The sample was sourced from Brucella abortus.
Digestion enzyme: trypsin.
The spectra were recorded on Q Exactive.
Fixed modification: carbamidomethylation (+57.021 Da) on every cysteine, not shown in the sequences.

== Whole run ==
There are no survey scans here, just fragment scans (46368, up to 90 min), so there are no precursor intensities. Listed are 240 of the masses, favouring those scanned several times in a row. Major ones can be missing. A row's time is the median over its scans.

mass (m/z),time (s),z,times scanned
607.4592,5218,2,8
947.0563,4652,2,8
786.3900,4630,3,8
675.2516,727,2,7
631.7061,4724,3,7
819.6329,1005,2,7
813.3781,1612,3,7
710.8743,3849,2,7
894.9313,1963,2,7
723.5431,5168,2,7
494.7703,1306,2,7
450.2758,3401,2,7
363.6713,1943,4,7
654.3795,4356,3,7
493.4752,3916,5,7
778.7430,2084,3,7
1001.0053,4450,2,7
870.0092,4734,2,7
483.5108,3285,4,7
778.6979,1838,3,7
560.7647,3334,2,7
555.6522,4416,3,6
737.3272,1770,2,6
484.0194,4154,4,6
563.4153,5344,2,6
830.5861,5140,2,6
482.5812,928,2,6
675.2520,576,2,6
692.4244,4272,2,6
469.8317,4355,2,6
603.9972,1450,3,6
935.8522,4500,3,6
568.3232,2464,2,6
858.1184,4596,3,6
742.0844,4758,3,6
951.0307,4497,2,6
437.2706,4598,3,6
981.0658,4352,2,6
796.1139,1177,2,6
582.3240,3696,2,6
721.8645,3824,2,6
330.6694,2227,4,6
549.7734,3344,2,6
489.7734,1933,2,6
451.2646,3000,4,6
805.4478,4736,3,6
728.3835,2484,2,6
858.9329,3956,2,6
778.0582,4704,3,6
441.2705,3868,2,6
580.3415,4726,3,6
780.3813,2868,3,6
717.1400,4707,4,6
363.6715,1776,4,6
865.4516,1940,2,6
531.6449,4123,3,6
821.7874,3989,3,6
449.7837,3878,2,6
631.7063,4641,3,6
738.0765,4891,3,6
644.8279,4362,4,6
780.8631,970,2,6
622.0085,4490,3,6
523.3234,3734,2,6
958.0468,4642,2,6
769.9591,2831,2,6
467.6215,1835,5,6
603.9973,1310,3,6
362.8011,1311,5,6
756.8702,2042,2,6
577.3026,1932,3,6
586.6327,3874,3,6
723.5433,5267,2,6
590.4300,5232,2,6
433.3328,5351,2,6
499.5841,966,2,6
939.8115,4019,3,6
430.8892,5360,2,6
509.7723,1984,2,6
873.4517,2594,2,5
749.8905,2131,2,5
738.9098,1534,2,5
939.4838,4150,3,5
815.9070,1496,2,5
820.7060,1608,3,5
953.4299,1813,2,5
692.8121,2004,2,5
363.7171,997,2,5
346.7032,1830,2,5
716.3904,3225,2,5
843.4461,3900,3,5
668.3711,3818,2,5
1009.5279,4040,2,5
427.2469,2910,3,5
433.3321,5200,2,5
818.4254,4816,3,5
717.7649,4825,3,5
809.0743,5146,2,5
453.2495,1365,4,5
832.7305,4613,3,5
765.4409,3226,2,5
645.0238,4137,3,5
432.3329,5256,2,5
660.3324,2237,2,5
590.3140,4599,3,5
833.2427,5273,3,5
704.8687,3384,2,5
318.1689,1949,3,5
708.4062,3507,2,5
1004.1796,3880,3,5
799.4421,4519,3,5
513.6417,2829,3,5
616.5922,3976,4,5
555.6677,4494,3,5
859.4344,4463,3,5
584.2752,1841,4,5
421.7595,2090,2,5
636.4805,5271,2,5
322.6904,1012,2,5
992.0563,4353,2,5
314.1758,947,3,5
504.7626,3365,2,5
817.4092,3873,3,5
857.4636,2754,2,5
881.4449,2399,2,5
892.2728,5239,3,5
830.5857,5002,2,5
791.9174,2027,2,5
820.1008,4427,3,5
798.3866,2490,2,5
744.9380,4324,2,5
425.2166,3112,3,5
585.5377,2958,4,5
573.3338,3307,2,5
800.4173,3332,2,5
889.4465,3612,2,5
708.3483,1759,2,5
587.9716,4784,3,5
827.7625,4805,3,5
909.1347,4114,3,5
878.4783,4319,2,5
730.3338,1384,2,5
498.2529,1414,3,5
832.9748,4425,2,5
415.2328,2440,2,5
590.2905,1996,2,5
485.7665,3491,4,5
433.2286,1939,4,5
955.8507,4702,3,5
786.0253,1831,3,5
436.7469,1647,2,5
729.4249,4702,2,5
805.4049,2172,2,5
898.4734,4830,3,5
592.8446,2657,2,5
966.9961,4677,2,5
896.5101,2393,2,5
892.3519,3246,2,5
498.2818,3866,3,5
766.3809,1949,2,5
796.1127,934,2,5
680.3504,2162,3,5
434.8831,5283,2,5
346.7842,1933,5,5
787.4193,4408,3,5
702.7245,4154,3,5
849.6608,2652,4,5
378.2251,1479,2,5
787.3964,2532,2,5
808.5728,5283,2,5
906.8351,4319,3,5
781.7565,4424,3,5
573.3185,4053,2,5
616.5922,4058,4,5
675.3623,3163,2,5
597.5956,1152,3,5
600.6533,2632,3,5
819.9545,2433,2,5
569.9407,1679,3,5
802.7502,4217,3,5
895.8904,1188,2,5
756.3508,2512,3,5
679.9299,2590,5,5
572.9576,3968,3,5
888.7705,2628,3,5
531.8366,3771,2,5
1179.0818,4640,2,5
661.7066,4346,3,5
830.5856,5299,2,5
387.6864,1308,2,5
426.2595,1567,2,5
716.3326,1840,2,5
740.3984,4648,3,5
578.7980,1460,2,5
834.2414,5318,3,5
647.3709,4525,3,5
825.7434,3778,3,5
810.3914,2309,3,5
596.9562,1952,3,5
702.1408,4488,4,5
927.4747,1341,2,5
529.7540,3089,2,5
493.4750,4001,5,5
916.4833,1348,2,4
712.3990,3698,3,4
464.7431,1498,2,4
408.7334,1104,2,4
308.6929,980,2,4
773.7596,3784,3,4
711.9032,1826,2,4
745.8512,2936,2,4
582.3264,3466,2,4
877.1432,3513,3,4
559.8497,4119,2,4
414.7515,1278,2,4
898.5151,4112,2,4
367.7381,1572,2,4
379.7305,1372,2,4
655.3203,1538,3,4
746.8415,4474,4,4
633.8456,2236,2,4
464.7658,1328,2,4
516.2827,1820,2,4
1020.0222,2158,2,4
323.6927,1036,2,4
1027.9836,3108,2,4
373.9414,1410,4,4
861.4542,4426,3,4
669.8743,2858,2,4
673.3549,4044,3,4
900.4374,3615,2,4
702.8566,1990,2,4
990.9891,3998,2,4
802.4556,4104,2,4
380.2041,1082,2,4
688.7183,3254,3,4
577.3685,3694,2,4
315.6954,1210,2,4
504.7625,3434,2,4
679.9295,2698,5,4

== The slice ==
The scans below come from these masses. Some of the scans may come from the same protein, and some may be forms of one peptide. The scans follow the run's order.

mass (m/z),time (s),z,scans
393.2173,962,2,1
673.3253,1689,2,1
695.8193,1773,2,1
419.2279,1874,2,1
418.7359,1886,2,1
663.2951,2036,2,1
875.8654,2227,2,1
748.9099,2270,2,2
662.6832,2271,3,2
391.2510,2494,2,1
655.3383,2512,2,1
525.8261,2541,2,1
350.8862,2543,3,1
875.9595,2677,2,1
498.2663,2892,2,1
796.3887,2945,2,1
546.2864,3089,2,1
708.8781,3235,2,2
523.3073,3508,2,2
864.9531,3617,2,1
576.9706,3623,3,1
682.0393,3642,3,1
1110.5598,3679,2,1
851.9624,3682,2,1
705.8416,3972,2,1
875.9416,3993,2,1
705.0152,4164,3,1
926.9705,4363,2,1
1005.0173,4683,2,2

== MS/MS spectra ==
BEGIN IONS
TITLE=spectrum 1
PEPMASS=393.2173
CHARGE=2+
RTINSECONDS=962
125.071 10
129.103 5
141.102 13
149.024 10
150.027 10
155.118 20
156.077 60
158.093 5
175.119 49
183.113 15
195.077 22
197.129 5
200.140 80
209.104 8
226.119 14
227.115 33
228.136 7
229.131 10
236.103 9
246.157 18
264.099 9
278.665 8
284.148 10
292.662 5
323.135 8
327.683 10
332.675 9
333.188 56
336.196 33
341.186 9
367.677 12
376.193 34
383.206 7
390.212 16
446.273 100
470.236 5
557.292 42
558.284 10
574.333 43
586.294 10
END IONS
Ions assigned: 446.273: y4, 333.188: y3, 175.119: y1, 574.333: y5, 336.196: y6^2, 195.077: b2-NH3, 246.157: y2, 226.119: internal PQ, 229.131: y2-NH3, 327.683: y6-NH3^2, 323.135: b3-NH3, 278.665: y5-H2O^2, 158.093: y1-NH3
Putative peptide: NPQLSAR
Est. probability: 0.99
Protein: Aminopeptidase N (pepN, Q57EC3)

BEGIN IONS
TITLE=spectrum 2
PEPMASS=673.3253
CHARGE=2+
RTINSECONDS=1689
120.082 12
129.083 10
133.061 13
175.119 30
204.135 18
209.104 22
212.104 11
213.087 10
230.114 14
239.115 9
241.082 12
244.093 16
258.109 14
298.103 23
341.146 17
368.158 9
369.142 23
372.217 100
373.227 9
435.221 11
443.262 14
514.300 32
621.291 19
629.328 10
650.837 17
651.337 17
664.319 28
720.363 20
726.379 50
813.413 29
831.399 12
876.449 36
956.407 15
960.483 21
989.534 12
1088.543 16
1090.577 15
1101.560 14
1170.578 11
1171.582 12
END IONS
Ions assigned: 726.379: y8, 514.300: y6, 813.413: y9, 664.319: p-H2O^2, 369.142: b4-NH3, 298.103: b3-NH3, 960.483: y10, 204.135: y2, 1088.543: y12, 956.407: b10-H2O, 230.114: a2, 258.109: b2, 443.262: y5, 120.082: imm. F, 241.082: b2-NH3, 213.087: internal PD, 629.328: y7, 368.158: b4-H2O
Putative peptide: QEGAFSPDAAPAGK
Est. probability: 0.99
Protein: Aminopeptidase N (pepN, Q57EC3)

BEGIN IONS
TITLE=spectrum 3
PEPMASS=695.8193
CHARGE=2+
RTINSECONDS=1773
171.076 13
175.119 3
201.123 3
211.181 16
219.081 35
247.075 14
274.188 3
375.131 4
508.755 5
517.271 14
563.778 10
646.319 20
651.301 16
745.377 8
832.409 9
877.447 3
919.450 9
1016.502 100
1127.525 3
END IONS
Ions assigned: 1016.502: y10, 219.081: a2, 646.319: y6, 247.075: b2, 517.271: y5, 563.778: y11-H2O^2, 919.450: y9, 832.409: y8, 745.377: y7, 508.755: y10^2, 375.131: b3, 274.188: y2, 1127.525: y11-NH3, 175.119: y1
Putative peptide: DMQPSSVEGGEVR
Est. probability: 0.99
Protein: Aminopeptidase N (pepN, Q57EC3)

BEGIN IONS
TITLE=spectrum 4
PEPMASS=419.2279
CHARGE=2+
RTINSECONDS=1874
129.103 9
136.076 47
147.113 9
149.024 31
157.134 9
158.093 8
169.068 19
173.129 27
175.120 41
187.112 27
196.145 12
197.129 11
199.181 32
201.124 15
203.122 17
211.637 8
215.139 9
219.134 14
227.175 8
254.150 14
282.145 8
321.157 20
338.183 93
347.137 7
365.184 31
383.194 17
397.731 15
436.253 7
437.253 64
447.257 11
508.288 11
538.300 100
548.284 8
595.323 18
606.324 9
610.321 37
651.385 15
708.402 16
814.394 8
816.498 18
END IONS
Ions assigned: 538.300: y4, 338.183: y2, 437.253: y3, 136.076: imm. Y, 175.120: y1, 173.129: internal TV-CO, 321.157: y2-NH3, 383.194: b4-H2O, 708.402: y6, 201.124: internal TV, 651.385: y5, 197.129: internal LT-H2O, 215.139: internal LT, 158.093: y1-NH3, 282.145: b3-H2O
Putative peptide: EGLTVYR
Est. probability: 0.99
Protein: Aminopeptidase N (pepN, Q57EC3)

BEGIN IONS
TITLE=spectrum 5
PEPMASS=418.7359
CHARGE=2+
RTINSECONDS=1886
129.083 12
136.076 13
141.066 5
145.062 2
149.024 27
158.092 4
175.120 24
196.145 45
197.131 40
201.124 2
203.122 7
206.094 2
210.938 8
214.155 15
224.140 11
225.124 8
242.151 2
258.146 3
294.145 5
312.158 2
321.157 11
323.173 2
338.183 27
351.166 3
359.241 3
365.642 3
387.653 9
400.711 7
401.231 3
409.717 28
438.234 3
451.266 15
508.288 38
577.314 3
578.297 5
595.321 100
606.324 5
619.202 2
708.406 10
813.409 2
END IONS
Ions assigned: 595.321: y5, 508.288: y4, 338.183: y2, 175.120: y1, 451.266: y3, 214.155: a2, 136.076: imm. Y, 321.157: y2-NH3, 224.140: b2-H2O, 708.406: y6, 225.124: b2-NH3, 578.297: y5-NH3, 158.092: y1-NH3, 258.146: internal LSG, 577.314: y5-H2O, 145.062: internal SG, 201.124: internal LS, 312.158: b3-NH3, 242.151: b2
Putative peptide: QLSGLYR
Est. probability: 0.99
Protein: Aminopeptidase N (pepN, Q57EC3)

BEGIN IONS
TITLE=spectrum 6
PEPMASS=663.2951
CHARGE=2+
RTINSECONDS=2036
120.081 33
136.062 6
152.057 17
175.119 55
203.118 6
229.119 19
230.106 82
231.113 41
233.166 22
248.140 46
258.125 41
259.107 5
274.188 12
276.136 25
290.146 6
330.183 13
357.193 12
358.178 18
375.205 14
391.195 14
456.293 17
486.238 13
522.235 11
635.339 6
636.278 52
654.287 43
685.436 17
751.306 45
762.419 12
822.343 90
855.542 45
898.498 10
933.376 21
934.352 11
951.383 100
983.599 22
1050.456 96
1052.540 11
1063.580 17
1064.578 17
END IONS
Ions assigned: 951.383: y8, 1050.456: y9, 822.343: y7, 175.119: y1, 636.278: y5, 248.140: a2, 751.306: y6, 654.287: p-H2O^2, 258.125: b2-H2O, 120.081: imm. F, 276.136: b2, 933.376: y8-H2O, 229.119: internal VE, 358.178: b3-NH3, 375.205: b3, 391.195: y3, 486.238: b4-H2O, 357.193: b3-H2O, 934.352: y8-NH3, 522.235: y4, 290.146: y2, 259.107: b2-NH3
Putative peptide: QFVEADNMTDR
Est. probability: 0.99
Protein: Aminopeptidase N (pepN, Q57EC3)

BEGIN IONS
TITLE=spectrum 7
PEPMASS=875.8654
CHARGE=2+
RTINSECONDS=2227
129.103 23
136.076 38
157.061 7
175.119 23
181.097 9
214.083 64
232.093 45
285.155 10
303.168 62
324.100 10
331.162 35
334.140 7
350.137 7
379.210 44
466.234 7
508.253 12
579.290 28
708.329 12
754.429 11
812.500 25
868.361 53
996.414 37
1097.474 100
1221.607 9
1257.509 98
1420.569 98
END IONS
Ions assigned: 1097.474: y9, 1257.509: y10, 1420.569: y11, 214.083: b3-H2O, 303.168: a4, 868.361: y7, 232.093: b3, 379.210: y3, 136.076: imm. Y, 996.414: y8, 331.162: b4, 579.290: y5, 175.119: y1, 708.329: y6, 508.253: y4, 324.100: internal YC, 157.061: b2-H2O, 334.140: internal EGF
Putative peptide: SSGVYCTQCEAEGFR
Est. probability: 0.99
Protein: Aminopeptidase N (pepN, Q57EC3)

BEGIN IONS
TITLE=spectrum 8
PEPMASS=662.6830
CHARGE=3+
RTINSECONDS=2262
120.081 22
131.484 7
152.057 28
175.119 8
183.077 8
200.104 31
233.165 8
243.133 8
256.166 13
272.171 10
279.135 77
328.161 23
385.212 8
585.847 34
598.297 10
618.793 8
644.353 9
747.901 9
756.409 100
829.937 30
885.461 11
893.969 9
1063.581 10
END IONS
Ions assigned: 756.409: y14^2, 585.847: y11^2, 200.104: b2, 829.937: y15^2, 328.161: b3, 120.081: imm. F, 885.461: y16-NH3^2, 272.171: y2, 893.969: y16^2, 747.901: y14-NH3^2, 183.077: b2-NH3, 175.119: y1
Putative peptide: AQQFPEDAGPLAHPVRPR
Est. probability: 0.90
Protein: Aminopeptidase N (pepN, Q57EC3)

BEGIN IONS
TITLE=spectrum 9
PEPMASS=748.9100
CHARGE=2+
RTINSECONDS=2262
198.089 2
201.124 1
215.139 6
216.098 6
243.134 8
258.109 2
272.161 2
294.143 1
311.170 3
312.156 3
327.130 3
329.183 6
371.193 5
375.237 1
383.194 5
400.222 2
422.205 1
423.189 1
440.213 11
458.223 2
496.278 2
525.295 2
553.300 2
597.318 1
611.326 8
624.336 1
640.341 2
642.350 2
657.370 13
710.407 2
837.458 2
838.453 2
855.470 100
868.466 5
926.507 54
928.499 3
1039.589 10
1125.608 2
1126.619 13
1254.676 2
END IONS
Ions assigned: 855.470: y8, 926.507: y9, 657.370: y6, 1126.619: y11, 440.213: b4-H2O, 1039.589: y10, 243.134: b2, 215.139: a2, 216.098: internal QS, 329.183: internal QSL, 371.193: b3, 311.170: internal QSL-H2O, 640.341: y6-NH3, 258.109: internal EQ, 272.161: internal SLA, 838.453: y8-NH3, 198.089: internal QS-H2O, 837.458: y8-H2O, 458.223: b4, 400.222: internal QSLA, 642.350: b6, 553.300: b5-H2O, 1254.676: y12, 375.237: y3, 201.124: internal SL, 624.336: b6-H2O
Putative peptide: LEQSLAPTPGQSIR
Est. probability: 0.99
Protein: Aminopeptidase N (pepN, Q57EC3)

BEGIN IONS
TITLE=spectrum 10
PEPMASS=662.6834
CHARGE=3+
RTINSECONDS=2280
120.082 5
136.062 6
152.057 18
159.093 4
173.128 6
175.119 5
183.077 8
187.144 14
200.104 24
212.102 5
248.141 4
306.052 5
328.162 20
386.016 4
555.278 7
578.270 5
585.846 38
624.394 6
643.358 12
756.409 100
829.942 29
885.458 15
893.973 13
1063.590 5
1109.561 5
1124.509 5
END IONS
Same precursor as scan 8 and at about the same time. Shared peaks include scan 8's b2, b3, y1, y11^2, y14^2, y15^2 and y16^2.
Ions assigned: 756.409: y14^2, 585.846: y11^2, 829.942: y15^2, 200.104: b2, 328.162: b3, 885.458: y16-NH3^2, 893.973: y16^2, 643.358: y12^2, 183.077: b2-NH3, 624.394: y5, 175.119: y1, 120.082: imm. F
Putative peptide: AQQFPEDAGPLAHPVRPR
Est. probability: 0.90
Protein: Aminopeptidase N (pepN, Q57EC3)

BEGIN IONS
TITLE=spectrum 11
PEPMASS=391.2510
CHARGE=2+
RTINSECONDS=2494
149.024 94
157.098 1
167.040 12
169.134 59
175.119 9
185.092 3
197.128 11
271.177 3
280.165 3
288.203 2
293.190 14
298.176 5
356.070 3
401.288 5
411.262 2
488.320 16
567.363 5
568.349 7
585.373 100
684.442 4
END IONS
Ions assigned: 585.373: y5, 169.134: a2, 488.320: y4, 293.190: y5^2, 197.128: b2, 175.119: y1, 568.349: y5-NH3, 298.176: internal PSL, 567.363: y5-H2O, 401.288: y3, 684.442: y6, 185.092: internal PS, 280.165: internal PSL-H2O, 271.177: y2-NH3, 411.262: internal PSLL, 288.203: y2, 157.098: internal PS-CO
Putative peptide: PVPSLLR
Est. probability: 0.99
Protein: Aminopeptidase N (pepN, Q57EC3)

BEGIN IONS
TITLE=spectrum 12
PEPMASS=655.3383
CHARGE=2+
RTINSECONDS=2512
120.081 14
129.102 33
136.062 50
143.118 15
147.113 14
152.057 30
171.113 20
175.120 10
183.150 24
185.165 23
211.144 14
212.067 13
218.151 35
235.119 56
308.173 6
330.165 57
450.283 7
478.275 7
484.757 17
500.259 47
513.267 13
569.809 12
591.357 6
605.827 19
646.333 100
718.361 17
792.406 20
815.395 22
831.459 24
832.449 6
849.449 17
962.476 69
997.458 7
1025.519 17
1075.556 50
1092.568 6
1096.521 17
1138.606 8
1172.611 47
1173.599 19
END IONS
Ions assigned: 646.333: p-H2O^2, 962.476: y8, 235.119: b2, 1075.556: y9, 500.259: y4, 1172.611: y10, 183.150: internal PL-CO, 815.395: y7, 792.406: b7-H2O, 120.081: imm. F, 211.144: internal PL, 175.120: y1
Putative peptide: HPLFSLDNPNR
Est. probability: 0.99
Protein: Aminopeptidase N (pepN, Q57EC3)

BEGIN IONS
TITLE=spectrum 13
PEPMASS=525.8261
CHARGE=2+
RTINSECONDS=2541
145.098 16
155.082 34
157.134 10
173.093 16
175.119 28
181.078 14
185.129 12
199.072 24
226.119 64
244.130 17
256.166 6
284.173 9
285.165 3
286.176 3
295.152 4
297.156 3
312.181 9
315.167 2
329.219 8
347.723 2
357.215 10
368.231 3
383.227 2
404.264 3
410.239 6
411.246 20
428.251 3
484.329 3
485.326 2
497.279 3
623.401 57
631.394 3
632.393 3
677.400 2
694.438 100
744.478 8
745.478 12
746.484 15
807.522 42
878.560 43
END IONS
Ions assigned: 694.438: y6, 226.119: b3-H2O, 623.401: y5, 878.560: y8, 807.522: y7, 155.082: b2-H2O, 175.119: y1, 411.246: y3, 244.130: b3, 145.098: a2, 173.093: b2, 185.129: internal AL, 157.134: internal AL-CO, 357.215: b4, 312.181: y2, 329.219: a4, 410.239: b5-H2O, 256.166: internal ALA, 295.152: y2-NH3, 428.251: b5, 404.264: y7^2, 286.176: internal TAL, 347.723: y6^2
Putative peptide: ATALAVLVHR
Est. probability: 0.99
Protein: Aminopeptidase N (pepN, Q57EC3)

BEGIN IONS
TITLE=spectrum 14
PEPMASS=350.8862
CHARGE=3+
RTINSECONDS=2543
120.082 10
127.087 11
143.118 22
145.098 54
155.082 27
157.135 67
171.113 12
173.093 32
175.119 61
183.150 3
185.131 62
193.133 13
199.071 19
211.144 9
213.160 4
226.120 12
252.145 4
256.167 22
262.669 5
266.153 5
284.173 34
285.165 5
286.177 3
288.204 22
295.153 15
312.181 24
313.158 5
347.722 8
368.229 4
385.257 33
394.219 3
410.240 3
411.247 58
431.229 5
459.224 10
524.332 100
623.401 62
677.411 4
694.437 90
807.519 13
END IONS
Same neutral mass as scan 13, in a different charge state and at about the same time. Recurring here: that scan's b2, y1, y2, y3, y5, y6, y6^2 and y7.
Ions assigned: 524.332: y4, 694.437: y6, 623.401: y5, 175.119: y1, 411.247: y3, 145.098: a2, 173.093: b2, 155.082: b2-H2O, 312.181: y2, 256.167: internal ALA, 143.118: internal AV-CO, 295.153: y2-NH3, 807.519: y7, 171.113: internal AV, 226.120: b3-H2O, 347.722: y6^2, 262.669: y4^2, 213.160: internal VL, 677.411: y6-NH3, 286.177: internal TAL, 394.219: y3-NH3, 410.240: b5-H2O
Putative peptide: ATALAVLVHR
Est. probability: 0.99
Protein: Aminopeptidase N (pepN, Q57EC3)

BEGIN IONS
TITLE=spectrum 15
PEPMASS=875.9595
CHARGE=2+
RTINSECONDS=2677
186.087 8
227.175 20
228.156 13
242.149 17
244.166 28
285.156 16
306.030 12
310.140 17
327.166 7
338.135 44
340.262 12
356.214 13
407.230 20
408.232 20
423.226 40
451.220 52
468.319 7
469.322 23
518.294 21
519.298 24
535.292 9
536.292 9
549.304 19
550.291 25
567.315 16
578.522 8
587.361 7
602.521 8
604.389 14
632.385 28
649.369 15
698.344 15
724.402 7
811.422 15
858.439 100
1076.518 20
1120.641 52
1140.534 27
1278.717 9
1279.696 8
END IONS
Ions assigned: 1120.641: y10, 698.344: y6, 811.422: y7, 1278.717: y12
Putative peptide: SDTPAGTPLVLHGDELK picked at isotope +1
Est. probability: 0.70
Protein: Aminopeptidase N (pepN, Q57EC3), if the peptide is right

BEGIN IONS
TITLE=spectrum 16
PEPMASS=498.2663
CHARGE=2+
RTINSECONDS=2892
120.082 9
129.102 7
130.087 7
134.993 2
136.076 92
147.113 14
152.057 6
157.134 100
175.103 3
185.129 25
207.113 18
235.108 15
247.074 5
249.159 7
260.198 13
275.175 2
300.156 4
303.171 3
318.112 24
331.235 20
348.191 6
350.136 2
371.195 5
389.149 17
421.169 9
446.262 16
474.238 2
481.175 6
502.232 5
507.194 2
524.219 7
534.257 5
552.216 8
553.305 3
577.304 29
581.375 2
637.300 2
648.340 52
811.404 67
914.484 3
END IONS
Ions assigned: 157.134: a2, 136.076: imm. Y, 811.404: y7, 648.340: y6, 577.304: y5, 185.129: b2, 318.112: internal AMD, 331.235: y3, 207.113: internal YA-CO, 389.149: internal AMDA, 446.262: y4, 235.108: internal YA, 147.113: y1, 260.198: y2, 130.087: y1-NH3, 129.102: y1-H2O, 481.175: internal YAMD, 348.191: b3, 247.074: internal MD, 300.156: internal DAL
Putative peptide: ALYAMDALK
Est. probability: 0.99
Protein: Aminopeptidase N (pepN, Q57EC3)

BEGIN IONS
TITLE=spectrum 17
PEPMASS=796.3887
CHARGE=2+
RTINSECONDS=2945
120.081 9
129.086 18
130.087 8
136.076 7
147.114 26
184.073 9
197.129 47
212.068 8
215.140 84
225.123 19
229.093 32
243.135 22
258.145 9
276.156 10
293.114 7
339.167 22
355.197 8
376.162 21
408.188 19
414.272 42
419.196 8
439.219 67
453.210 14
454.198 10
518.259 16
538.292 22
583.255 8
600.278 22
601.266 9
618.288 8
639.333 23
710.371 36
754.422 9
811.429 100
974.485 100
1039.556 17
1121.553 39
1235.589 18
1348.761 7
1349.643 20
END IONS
Ions assigned: 974.485: y8, 811.429: y7, 215.140: a2, 439.219: y3, 1121.553: y9, 710.371: y6, 229.093: internal NN, 147.114: y1, 639.333: y5, 600.278: b5-H2O, 243.135: b2, 339.167: b3-H2O, 538.292: y4, 376.162: internal NNF, 1349.643: y11, 225.123: b2-H2O, 1235.589: y10, 453.210: b4-H2O, 276.156: y2, 454.198: b4-NH3, 601.266: b5-NH3, 120.081: imm. F, 258.145: y2-H2O, 130.087: y1-NH3, 618.288: b5, 293.114: internal YE, 136.076: imm. Y
Putative peptide: EINNFYTATVYEK
Est. probability: 0.99
Protein: Aminopeptidase N (pepN, Q57EC3)

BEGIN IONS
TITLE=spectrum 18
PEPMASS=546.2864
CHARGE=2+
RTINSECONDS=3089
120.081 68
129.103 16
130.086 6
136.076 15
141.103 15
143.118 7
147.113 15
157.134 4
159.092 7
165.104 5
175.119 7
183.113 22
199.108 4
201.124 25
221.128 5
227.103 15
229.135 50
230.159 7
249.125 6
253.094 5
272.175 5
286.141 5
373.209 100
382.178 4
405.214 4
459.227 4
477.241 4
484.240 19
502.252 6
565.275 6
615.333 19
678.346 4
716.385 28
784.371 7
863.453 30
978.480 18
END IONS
Ions assigned: 373.209: y3, 120.081: imm. F, 863.453: y7, 716.385: y6, 201.124: a2, 615.333: y5, 484.240: y4-H2O, 978.480: y8, 129.103: y1-H2O, 227.103: internal EP, 147.113: y1, 249.125: internal FT, 502.252: y4, 130.086: y1-NH3, 221.128: internal FT-CO, 459.227: b4-H2O, 199.108: internal EP-CO
Putative peptide: LDFTLEPEK
Est. probability: 0.99
Protein: Aminopeptidase N (pepN, Q57EC3)

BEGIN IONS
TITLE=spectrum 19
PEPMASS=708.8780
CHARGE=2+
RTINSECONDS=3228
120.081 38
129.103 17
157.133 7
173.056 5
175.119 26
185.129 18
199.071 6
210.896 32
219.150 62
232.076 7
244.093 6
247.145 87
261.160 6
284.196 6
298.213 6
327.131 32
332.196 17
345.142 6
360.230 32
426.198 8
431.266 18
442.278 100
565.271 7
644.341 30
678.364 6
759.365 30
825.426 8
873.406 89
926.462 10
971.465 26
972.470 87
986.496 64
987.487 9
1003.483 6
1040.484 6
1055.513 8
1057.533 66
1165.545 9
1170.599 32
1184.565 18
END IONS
Ions assigned: 442.278: y4, 873.406: y8, 247.145: b2, 1057.533: y10, 986.496: y9, 219.150: a2, 120.081: imm. F, 1170.599: y11, 360.230: b3, 644.341: y6, 759.365: y7, 175.119: y1, 185.129: internal LA, 431.266: b4, 332.196: internal FLA, 1055.513: b10-NH3, 157.133: internal LA-CO, 261.160: internal FL, 298.213: internal LAL
Putative peptide: VFLALNDSDPVAR
Est. probability: 0.99
Protein: Aminopeptidase N (pepN, Q57EC3)

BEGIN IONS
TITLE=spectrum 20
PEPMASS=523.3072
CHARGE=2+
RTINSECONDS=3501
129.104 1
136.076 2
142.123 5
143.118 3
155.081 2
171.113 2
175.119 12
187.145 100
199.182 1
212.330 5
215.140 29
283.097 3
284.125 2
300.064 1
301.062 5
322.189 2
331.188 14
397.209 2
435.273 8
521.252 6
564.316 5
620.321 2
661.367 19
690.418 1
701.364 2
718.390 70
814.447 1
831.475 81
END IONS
Ions assigned: 187.145: a2, 831.475: y7, 718.390: y6, 215.140: b2, 661.367: y5, 331.188: y5^2, 175.119: y1, 435.273: y3, 564.316: y4, 143.118: internal IG-CO, 284.125: internal GPE, 701.364: y6-NH3, 322.189: y2, 397.209: internal IGPE, 155.081: internal GP, 171.113: internal IG, 814.447: y7-NH3
Putative peptide: TIIGPELFR
Est. probability: 0.99
Protein: Aminopeptidase N (pepN, Q57EC3)

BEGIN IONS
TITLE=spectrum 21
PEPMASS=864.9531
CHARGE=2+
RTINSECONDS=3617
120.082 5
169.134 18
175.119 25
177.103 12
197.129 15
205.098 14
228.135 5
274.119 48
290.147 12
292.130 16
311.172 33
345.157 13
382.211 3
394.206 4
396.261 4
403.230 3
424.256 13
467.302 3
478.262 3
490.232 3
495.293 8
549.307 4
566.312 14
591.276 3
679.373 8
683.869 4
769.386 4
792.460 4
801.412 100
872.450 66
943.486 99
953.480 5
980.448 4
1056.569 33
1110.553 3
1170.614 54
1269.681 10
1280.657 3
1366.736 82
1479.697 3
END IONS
Ions assigned: 801.412: y7, 943.486: y9, 1366.736: y13, 872.450: y8, 1170.614: y11, 274.119: b3-H2O, 1056.569: y10, 311.172: internal PVN, 175.119: y1, 169.134: internal PV-CO, 292.130: b3, 197.129: internal PV, 205.098: b2, 424.256: internal PVNL, 345.157: b4-H2O, 177.103: a2, 290.147: y2, 1269.681: y12, 495.293: internal PVNLA, 228.135: internal NL, 120.082: imm. F, 683.869: y13^2, 769.386: b8-NH3, 591.276: y5, 382.211: internal APVN, 490.232: y4
Putative peptide: GFSAPVNLAAPLTAEDR
Est. probability: 0.99
Protein: Aminopeptidase N (pepN, Q57EC3)

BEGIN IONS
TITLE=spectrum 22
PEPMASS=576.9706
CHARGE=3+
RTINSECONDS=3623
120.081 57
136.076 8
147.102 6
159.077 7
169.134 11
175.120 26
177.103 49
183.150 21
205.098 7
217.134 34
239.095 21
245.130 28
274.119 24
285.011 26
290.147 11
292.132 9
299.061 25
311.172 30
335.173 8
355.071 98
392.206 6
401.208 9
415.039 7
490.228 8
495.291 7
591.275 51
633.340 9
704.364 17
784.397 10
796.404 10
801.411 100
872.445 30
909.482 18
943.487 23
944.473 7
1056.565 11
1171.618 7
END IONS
The same neutral mass as scan 21, in a different charge state and at about the same time. Recurring here: that scan's y1, y2, y4, y5, y7, y8, y9 and y10.
Ions assigned: 801.411: y7, 120.081: imm. F, 591.275: y5, 177.103: a2, 872.445: y8, 311.172: internal PVN, 175.120: y1, 274.119: b3-H2O, 943.487: y9, 704.364: y6, 290.147: y2, 1056.565: y10, 784.397: y7-NH3, 401.208: y7^2, 292.132: b3, 490.228: y4, 495.291: internal PVNLA, 159.077: internal SA, 205.098: b2, 392.206: y7-H2O^2
Putative peptide: GFSAPVNLAAPLTAEDR
Est. probability: 0.99
Protein: Aminopeptidase N (pepN, Q57EC3)

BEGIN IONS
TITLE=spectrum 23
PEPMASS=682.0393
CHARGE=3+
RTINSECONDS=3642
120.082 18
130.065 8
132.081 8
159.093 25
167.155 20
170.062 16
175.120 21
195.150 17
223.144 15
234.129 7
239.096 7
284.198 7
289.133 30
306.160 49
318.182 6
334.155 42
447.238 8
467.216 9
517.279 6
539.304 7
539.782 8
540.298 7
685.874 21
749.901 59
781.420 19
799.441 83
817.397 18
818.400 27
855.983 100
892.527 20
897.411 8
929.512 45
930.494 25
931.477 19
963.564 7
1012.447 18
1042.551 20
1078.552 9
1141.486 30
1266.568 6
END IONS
Ions assigned: 855.983: y16^2, 799.441: y15^2, 749.901: y14^2, 306.160: a2, 929.512: y17^2, 334.155: b2, 159.093: imm. W, 685.874: y13^2, 175.120: y1, 1042.551: y10, 120.082: imm. F, 447.238: b3
Putative peptide: WFIVQATRPGETALEAVR
Est. probability: 0.90
Protein: Aminopeptidase N (pepN, Q57EC3)

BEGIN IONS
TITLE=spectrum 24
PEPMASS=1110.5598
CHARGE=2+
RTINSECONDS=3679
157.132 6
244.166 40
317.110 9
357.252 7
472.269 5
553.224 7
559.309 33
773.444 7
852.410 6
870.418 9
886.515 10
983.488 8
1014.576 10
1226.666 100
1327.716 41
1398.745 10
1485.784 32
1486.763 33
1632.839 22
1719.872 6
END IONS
Ions assigned: 1226.666: y11, 1327.716: y12, 244.166: y2, 559.309: y5, 1485.784: y14, 1632.839: y15, 886.515: y8, 1398.745: y13, 1014.576: y9, 317.110: internal SDN, 773.444: y7, 357.252: y3, 1719.872: y16, 157.132: a2, 472.269: y4
Putative peptide: ALSDNSFSATPDQLTISDLPK
Est. probability: 0.99
Protein: Aminopeptidase N (pepN, Q57EC3)

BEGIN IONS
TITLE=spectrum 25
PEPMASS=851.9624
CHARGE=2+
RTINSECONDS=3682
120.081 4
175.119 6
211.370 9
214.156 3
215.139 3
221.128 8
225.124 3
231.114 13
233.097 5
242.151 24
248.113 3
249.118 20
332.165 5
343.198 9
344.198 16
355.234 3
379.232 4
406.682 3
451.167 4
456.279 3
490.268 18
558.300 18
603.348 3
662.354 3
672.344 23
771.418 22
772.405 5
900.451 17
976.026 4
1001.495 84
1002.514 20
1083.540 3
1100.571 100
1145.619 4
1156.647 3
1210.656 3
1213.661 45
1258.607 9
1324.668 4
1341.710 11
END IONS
Ions assigned: 1100.571: y10, 1001.495: y9, 1213.661: y11, 242.151: internal LQ, 672.344: y6, 771.418: y7, 558.300: y5, 490.268: b4, 900.451: y8, 344.198: b3-H2O, 231.114: b2-H2O, 1341.710: y12, 343.198: internal TLQ, 221.128: a2, 175.119: y1, 1145.619: b10, 120.081: imm. F, 1324.668: y12-NH3, 355.234: internal LQI, 1083.540: y10-NH3, 214.156: internal LQ-CO, 215.139: internal TL, 662.354: y12-H2O^2, 603.348: b5, 456.279: internal TLQI
Putative peptide: FTLQIVTEVNPTANR
Est. probability: 0.99
Protein: Aminopeptidase N (pepN, Q57EC3)

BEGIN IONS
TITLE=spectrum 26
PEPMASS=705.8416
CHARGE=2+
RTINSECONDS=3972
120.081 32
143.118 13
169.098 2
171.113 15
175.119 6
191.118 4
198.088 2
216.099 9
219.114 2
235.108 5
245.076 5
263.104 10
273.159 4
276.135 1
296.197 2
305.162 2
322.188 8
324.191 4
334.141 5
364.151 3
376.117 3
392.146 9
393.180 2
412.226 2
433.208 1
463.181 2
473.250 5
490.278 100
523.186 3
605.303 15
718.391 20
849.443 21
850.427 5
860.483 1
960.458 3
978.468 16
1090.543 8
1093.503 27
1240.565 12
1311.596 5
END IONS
Ions assigned: 490.278: y4, 120.081: imm. F, 1093.503: y9, 849.443: y7, 718.391: y6, 978.468: y8, 171.113: b2, 605.303: y5, 143.118: a2, 1240.565: y10, 263.104: internal FD, 392.146: internal FDE, 322.188: y2, 175.119: y1, 1311.596: y11, 334.141: internal AFD, 245.076: internal DE, 235.108: internal FD-CO, 473.250: y4-NH3, 191.118: internal AF-CO, 376.117: internal DEM, 960.458: y8-H2O, 523.186: internal FDEM, 169.098: internal PA, 219.114: internal AF, 463.181: internal AFDE, 305.162: y2-NH3, 433.208: b4
Putative peptide: VAFDEMLDPAFR
Est. probability: 0.99
Protein: Aminopeptidase N (pepN, Q57EC3)

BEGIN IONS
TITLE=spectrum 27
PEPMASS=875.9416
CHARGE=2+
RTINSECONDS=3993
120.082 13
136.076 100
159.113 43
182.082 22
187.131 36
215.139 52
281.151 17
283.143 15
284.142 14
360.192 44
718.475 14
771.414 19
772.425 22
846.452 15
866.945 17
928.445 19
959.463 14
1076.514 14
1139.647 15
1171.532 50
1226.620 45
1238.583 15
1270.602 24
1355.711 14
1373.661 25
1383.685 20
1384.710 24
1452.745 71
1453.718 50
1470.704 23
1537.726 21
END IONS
Ions assigned: 136.076: imm. Y, 215.139: b2, 1453.718: b12-NH3, 1171.532: b9, 1226.620: y10, 360.192: b3-H2O, 1373.661: y11, 1270.602: b10, 1470.704: b12, 182.082: y1, 1383.685: b11, 281.151: y2, 866.945: p-H2O^2, 959.463: b7, 120.082: imm. F
Putative peptide: ITYFYDRPDVLSVY
Est. probability: 0.99
Protein: Aminopeptidase N (pepN, Q57EC3)

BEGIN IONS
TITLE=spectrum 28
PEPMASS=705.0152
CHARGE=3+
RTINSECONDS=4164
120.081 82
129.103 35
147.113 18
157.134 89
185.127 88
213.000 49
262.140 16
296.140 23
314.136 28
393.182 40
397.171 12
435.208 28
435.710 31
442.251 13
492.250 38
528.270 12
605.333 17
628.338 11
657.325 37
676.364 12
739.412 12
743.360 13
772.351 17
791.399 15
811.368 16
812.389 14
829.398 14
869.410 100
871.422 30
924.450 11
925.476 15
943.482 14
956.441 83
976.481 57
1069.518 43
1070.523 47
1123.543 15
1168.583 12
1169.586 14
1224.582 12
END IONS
Ions assigned: 120.081: imm. F, 976.481: y9, 393.182: y3, 492.250: y4, 129.103: y1-H2O, 871.422: b8-H2O, 147.113: y1, 605.333: y5, 262.140: y2, 791.399: y7, 1123.543: y10, 676.364: y6, 1224.582: y11
Putative peptide: QALATFEQTFGQDALVMDK
Est. probability: 0.99
Protein: Aminopeptidase N (pepN, Q57EC3)

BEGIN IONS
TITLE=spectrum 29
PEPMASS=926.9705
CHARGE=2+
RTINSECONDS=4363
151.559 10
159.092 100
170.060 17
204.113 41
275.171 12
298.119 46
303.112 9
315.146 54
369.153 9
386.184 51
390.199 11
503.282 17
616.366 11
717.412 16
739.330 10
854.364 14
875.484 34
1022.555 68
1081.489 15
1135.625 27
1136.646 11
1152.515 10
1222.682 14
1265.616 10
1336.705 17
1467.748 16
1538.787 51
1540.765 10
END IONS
Ions assigned: 159.092: imm. W, 1022.555: y10, 315.146: b2, 386.184: b3, 1538.787: y15, 298.119: b2-NH3, 875.484: y9, 1135.625: y11, 503.282: y5, 1336.705: y13, 717.412: y7, 1467.748: y14, 275.171: y3, 390.199: y4, 616.366: y6, 369.153: b3-NH3
Putative peptide: WQAMNSIFSATLLDGAK
Est. probability: 0.99
Protein: Aminopeptidase N (pepN, Q57EC3)

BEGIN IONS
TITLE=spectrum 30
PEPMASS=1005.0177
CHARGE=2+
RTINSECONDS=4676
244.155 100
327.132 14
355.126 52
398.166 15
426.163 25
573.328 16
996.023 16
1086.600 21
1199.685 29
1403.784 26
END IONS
Ions assigned: 355.126: b4-NH3, 1199.685: y11, 1403.784: y13, 426.163: b5-NH3, 1086.600: y10, 996.023: p-H2O^2, 573.328: y5
Putative peptide: QDGAAYGFLADTLLTIDPK
Est. probability: 0.60
Protein: Aminopeptidase N (pepN, Q57EC3), if the peptide is right

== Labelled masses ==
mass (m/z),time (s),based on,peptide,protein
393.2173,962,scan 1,NPQLSAR,pepN
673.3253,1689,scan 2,QEGAFSPDAAPAGK,pepN
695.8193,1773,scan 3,DMQPSSVEGGEVR,pepN
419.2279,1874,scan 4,EGLTVYR,pepN
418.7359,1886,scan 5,QLSGLYR,pepN
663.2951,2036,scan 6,QFVEADNMTDR,pepN
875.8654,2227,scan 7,SSGVYCTQCEAEGFR,pepN
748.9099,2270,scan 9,LEQSLAPTPGQSIR,pepN
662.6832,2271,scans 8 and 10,AQQFPEDAGPLAHPVRPR,pepN
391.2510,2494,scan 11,PVPSLLR,pepN
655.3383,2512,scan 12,HPLFSLDNPNR,pepN
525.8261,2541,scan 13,ATALAVLVHR,pepN
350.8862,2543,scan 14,ATALAVLVHR,pepN
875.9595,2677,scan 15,SDTPAGTPLVLHGDELK picked at isotope +1 (uncertain),"pepN, if the peptide is right"
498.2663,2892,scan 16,ALYAMDALK,pepN
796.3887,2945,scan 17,EINNFYTATVYEK,pepN
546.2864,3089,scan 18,LDFTLEPEK,pepN
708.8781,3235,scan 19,VFLALNDSDPVAR,pepN
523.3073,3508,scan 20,TIIGPELFR,pepN
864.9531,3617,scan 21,GFSAPVNLAAPLTAEDR,pepN
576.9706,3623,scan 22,GFSAPVNLAAPLTAEDR,pepN
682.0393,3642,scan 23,WFIVQATRPGETALEAVR,pepN
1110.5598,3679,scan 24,ALSDNSFSATPDQLTISDLPK,pepN
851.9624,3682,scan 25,FTLQIVTEVNPTANR,pepN
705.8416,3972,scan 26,VAFDEMLDPAFR,pepN
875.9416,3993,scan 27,ITYFYDRPDVLSVY,pepN
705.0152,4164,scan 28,QALATFEQTFGQDALVMDK,pepN
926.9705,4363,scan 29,WQAMNSIFSATLLDGAK,pepN
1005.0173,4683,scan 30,QDGAAYGFLADTLLTIDPK (uncertain),"pepN, if the peptide is right"

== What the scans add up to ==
- Scans 1, 2, 3, 4, 5, 6, 7, 8, 9, 10, 11, 12, 13, 14, 16, 17, 18, 19, 20, 21, 22, 23, 24, 25, 26, 27, 28 and 29: 25 peptides of Aminopeptidase N (pepN, Q57EC3). These scans cover residues 26-34, 73-93, 97-133, 135-148, 232-240, 329-335, 359-376, 380-392, 402-410, 474-487, 505-517, 539-592, 613-624, 677-690, 714-734, 743-779, 784-794 and 832-838 of its 883 residues. Scans 15 and 30 may belong here too.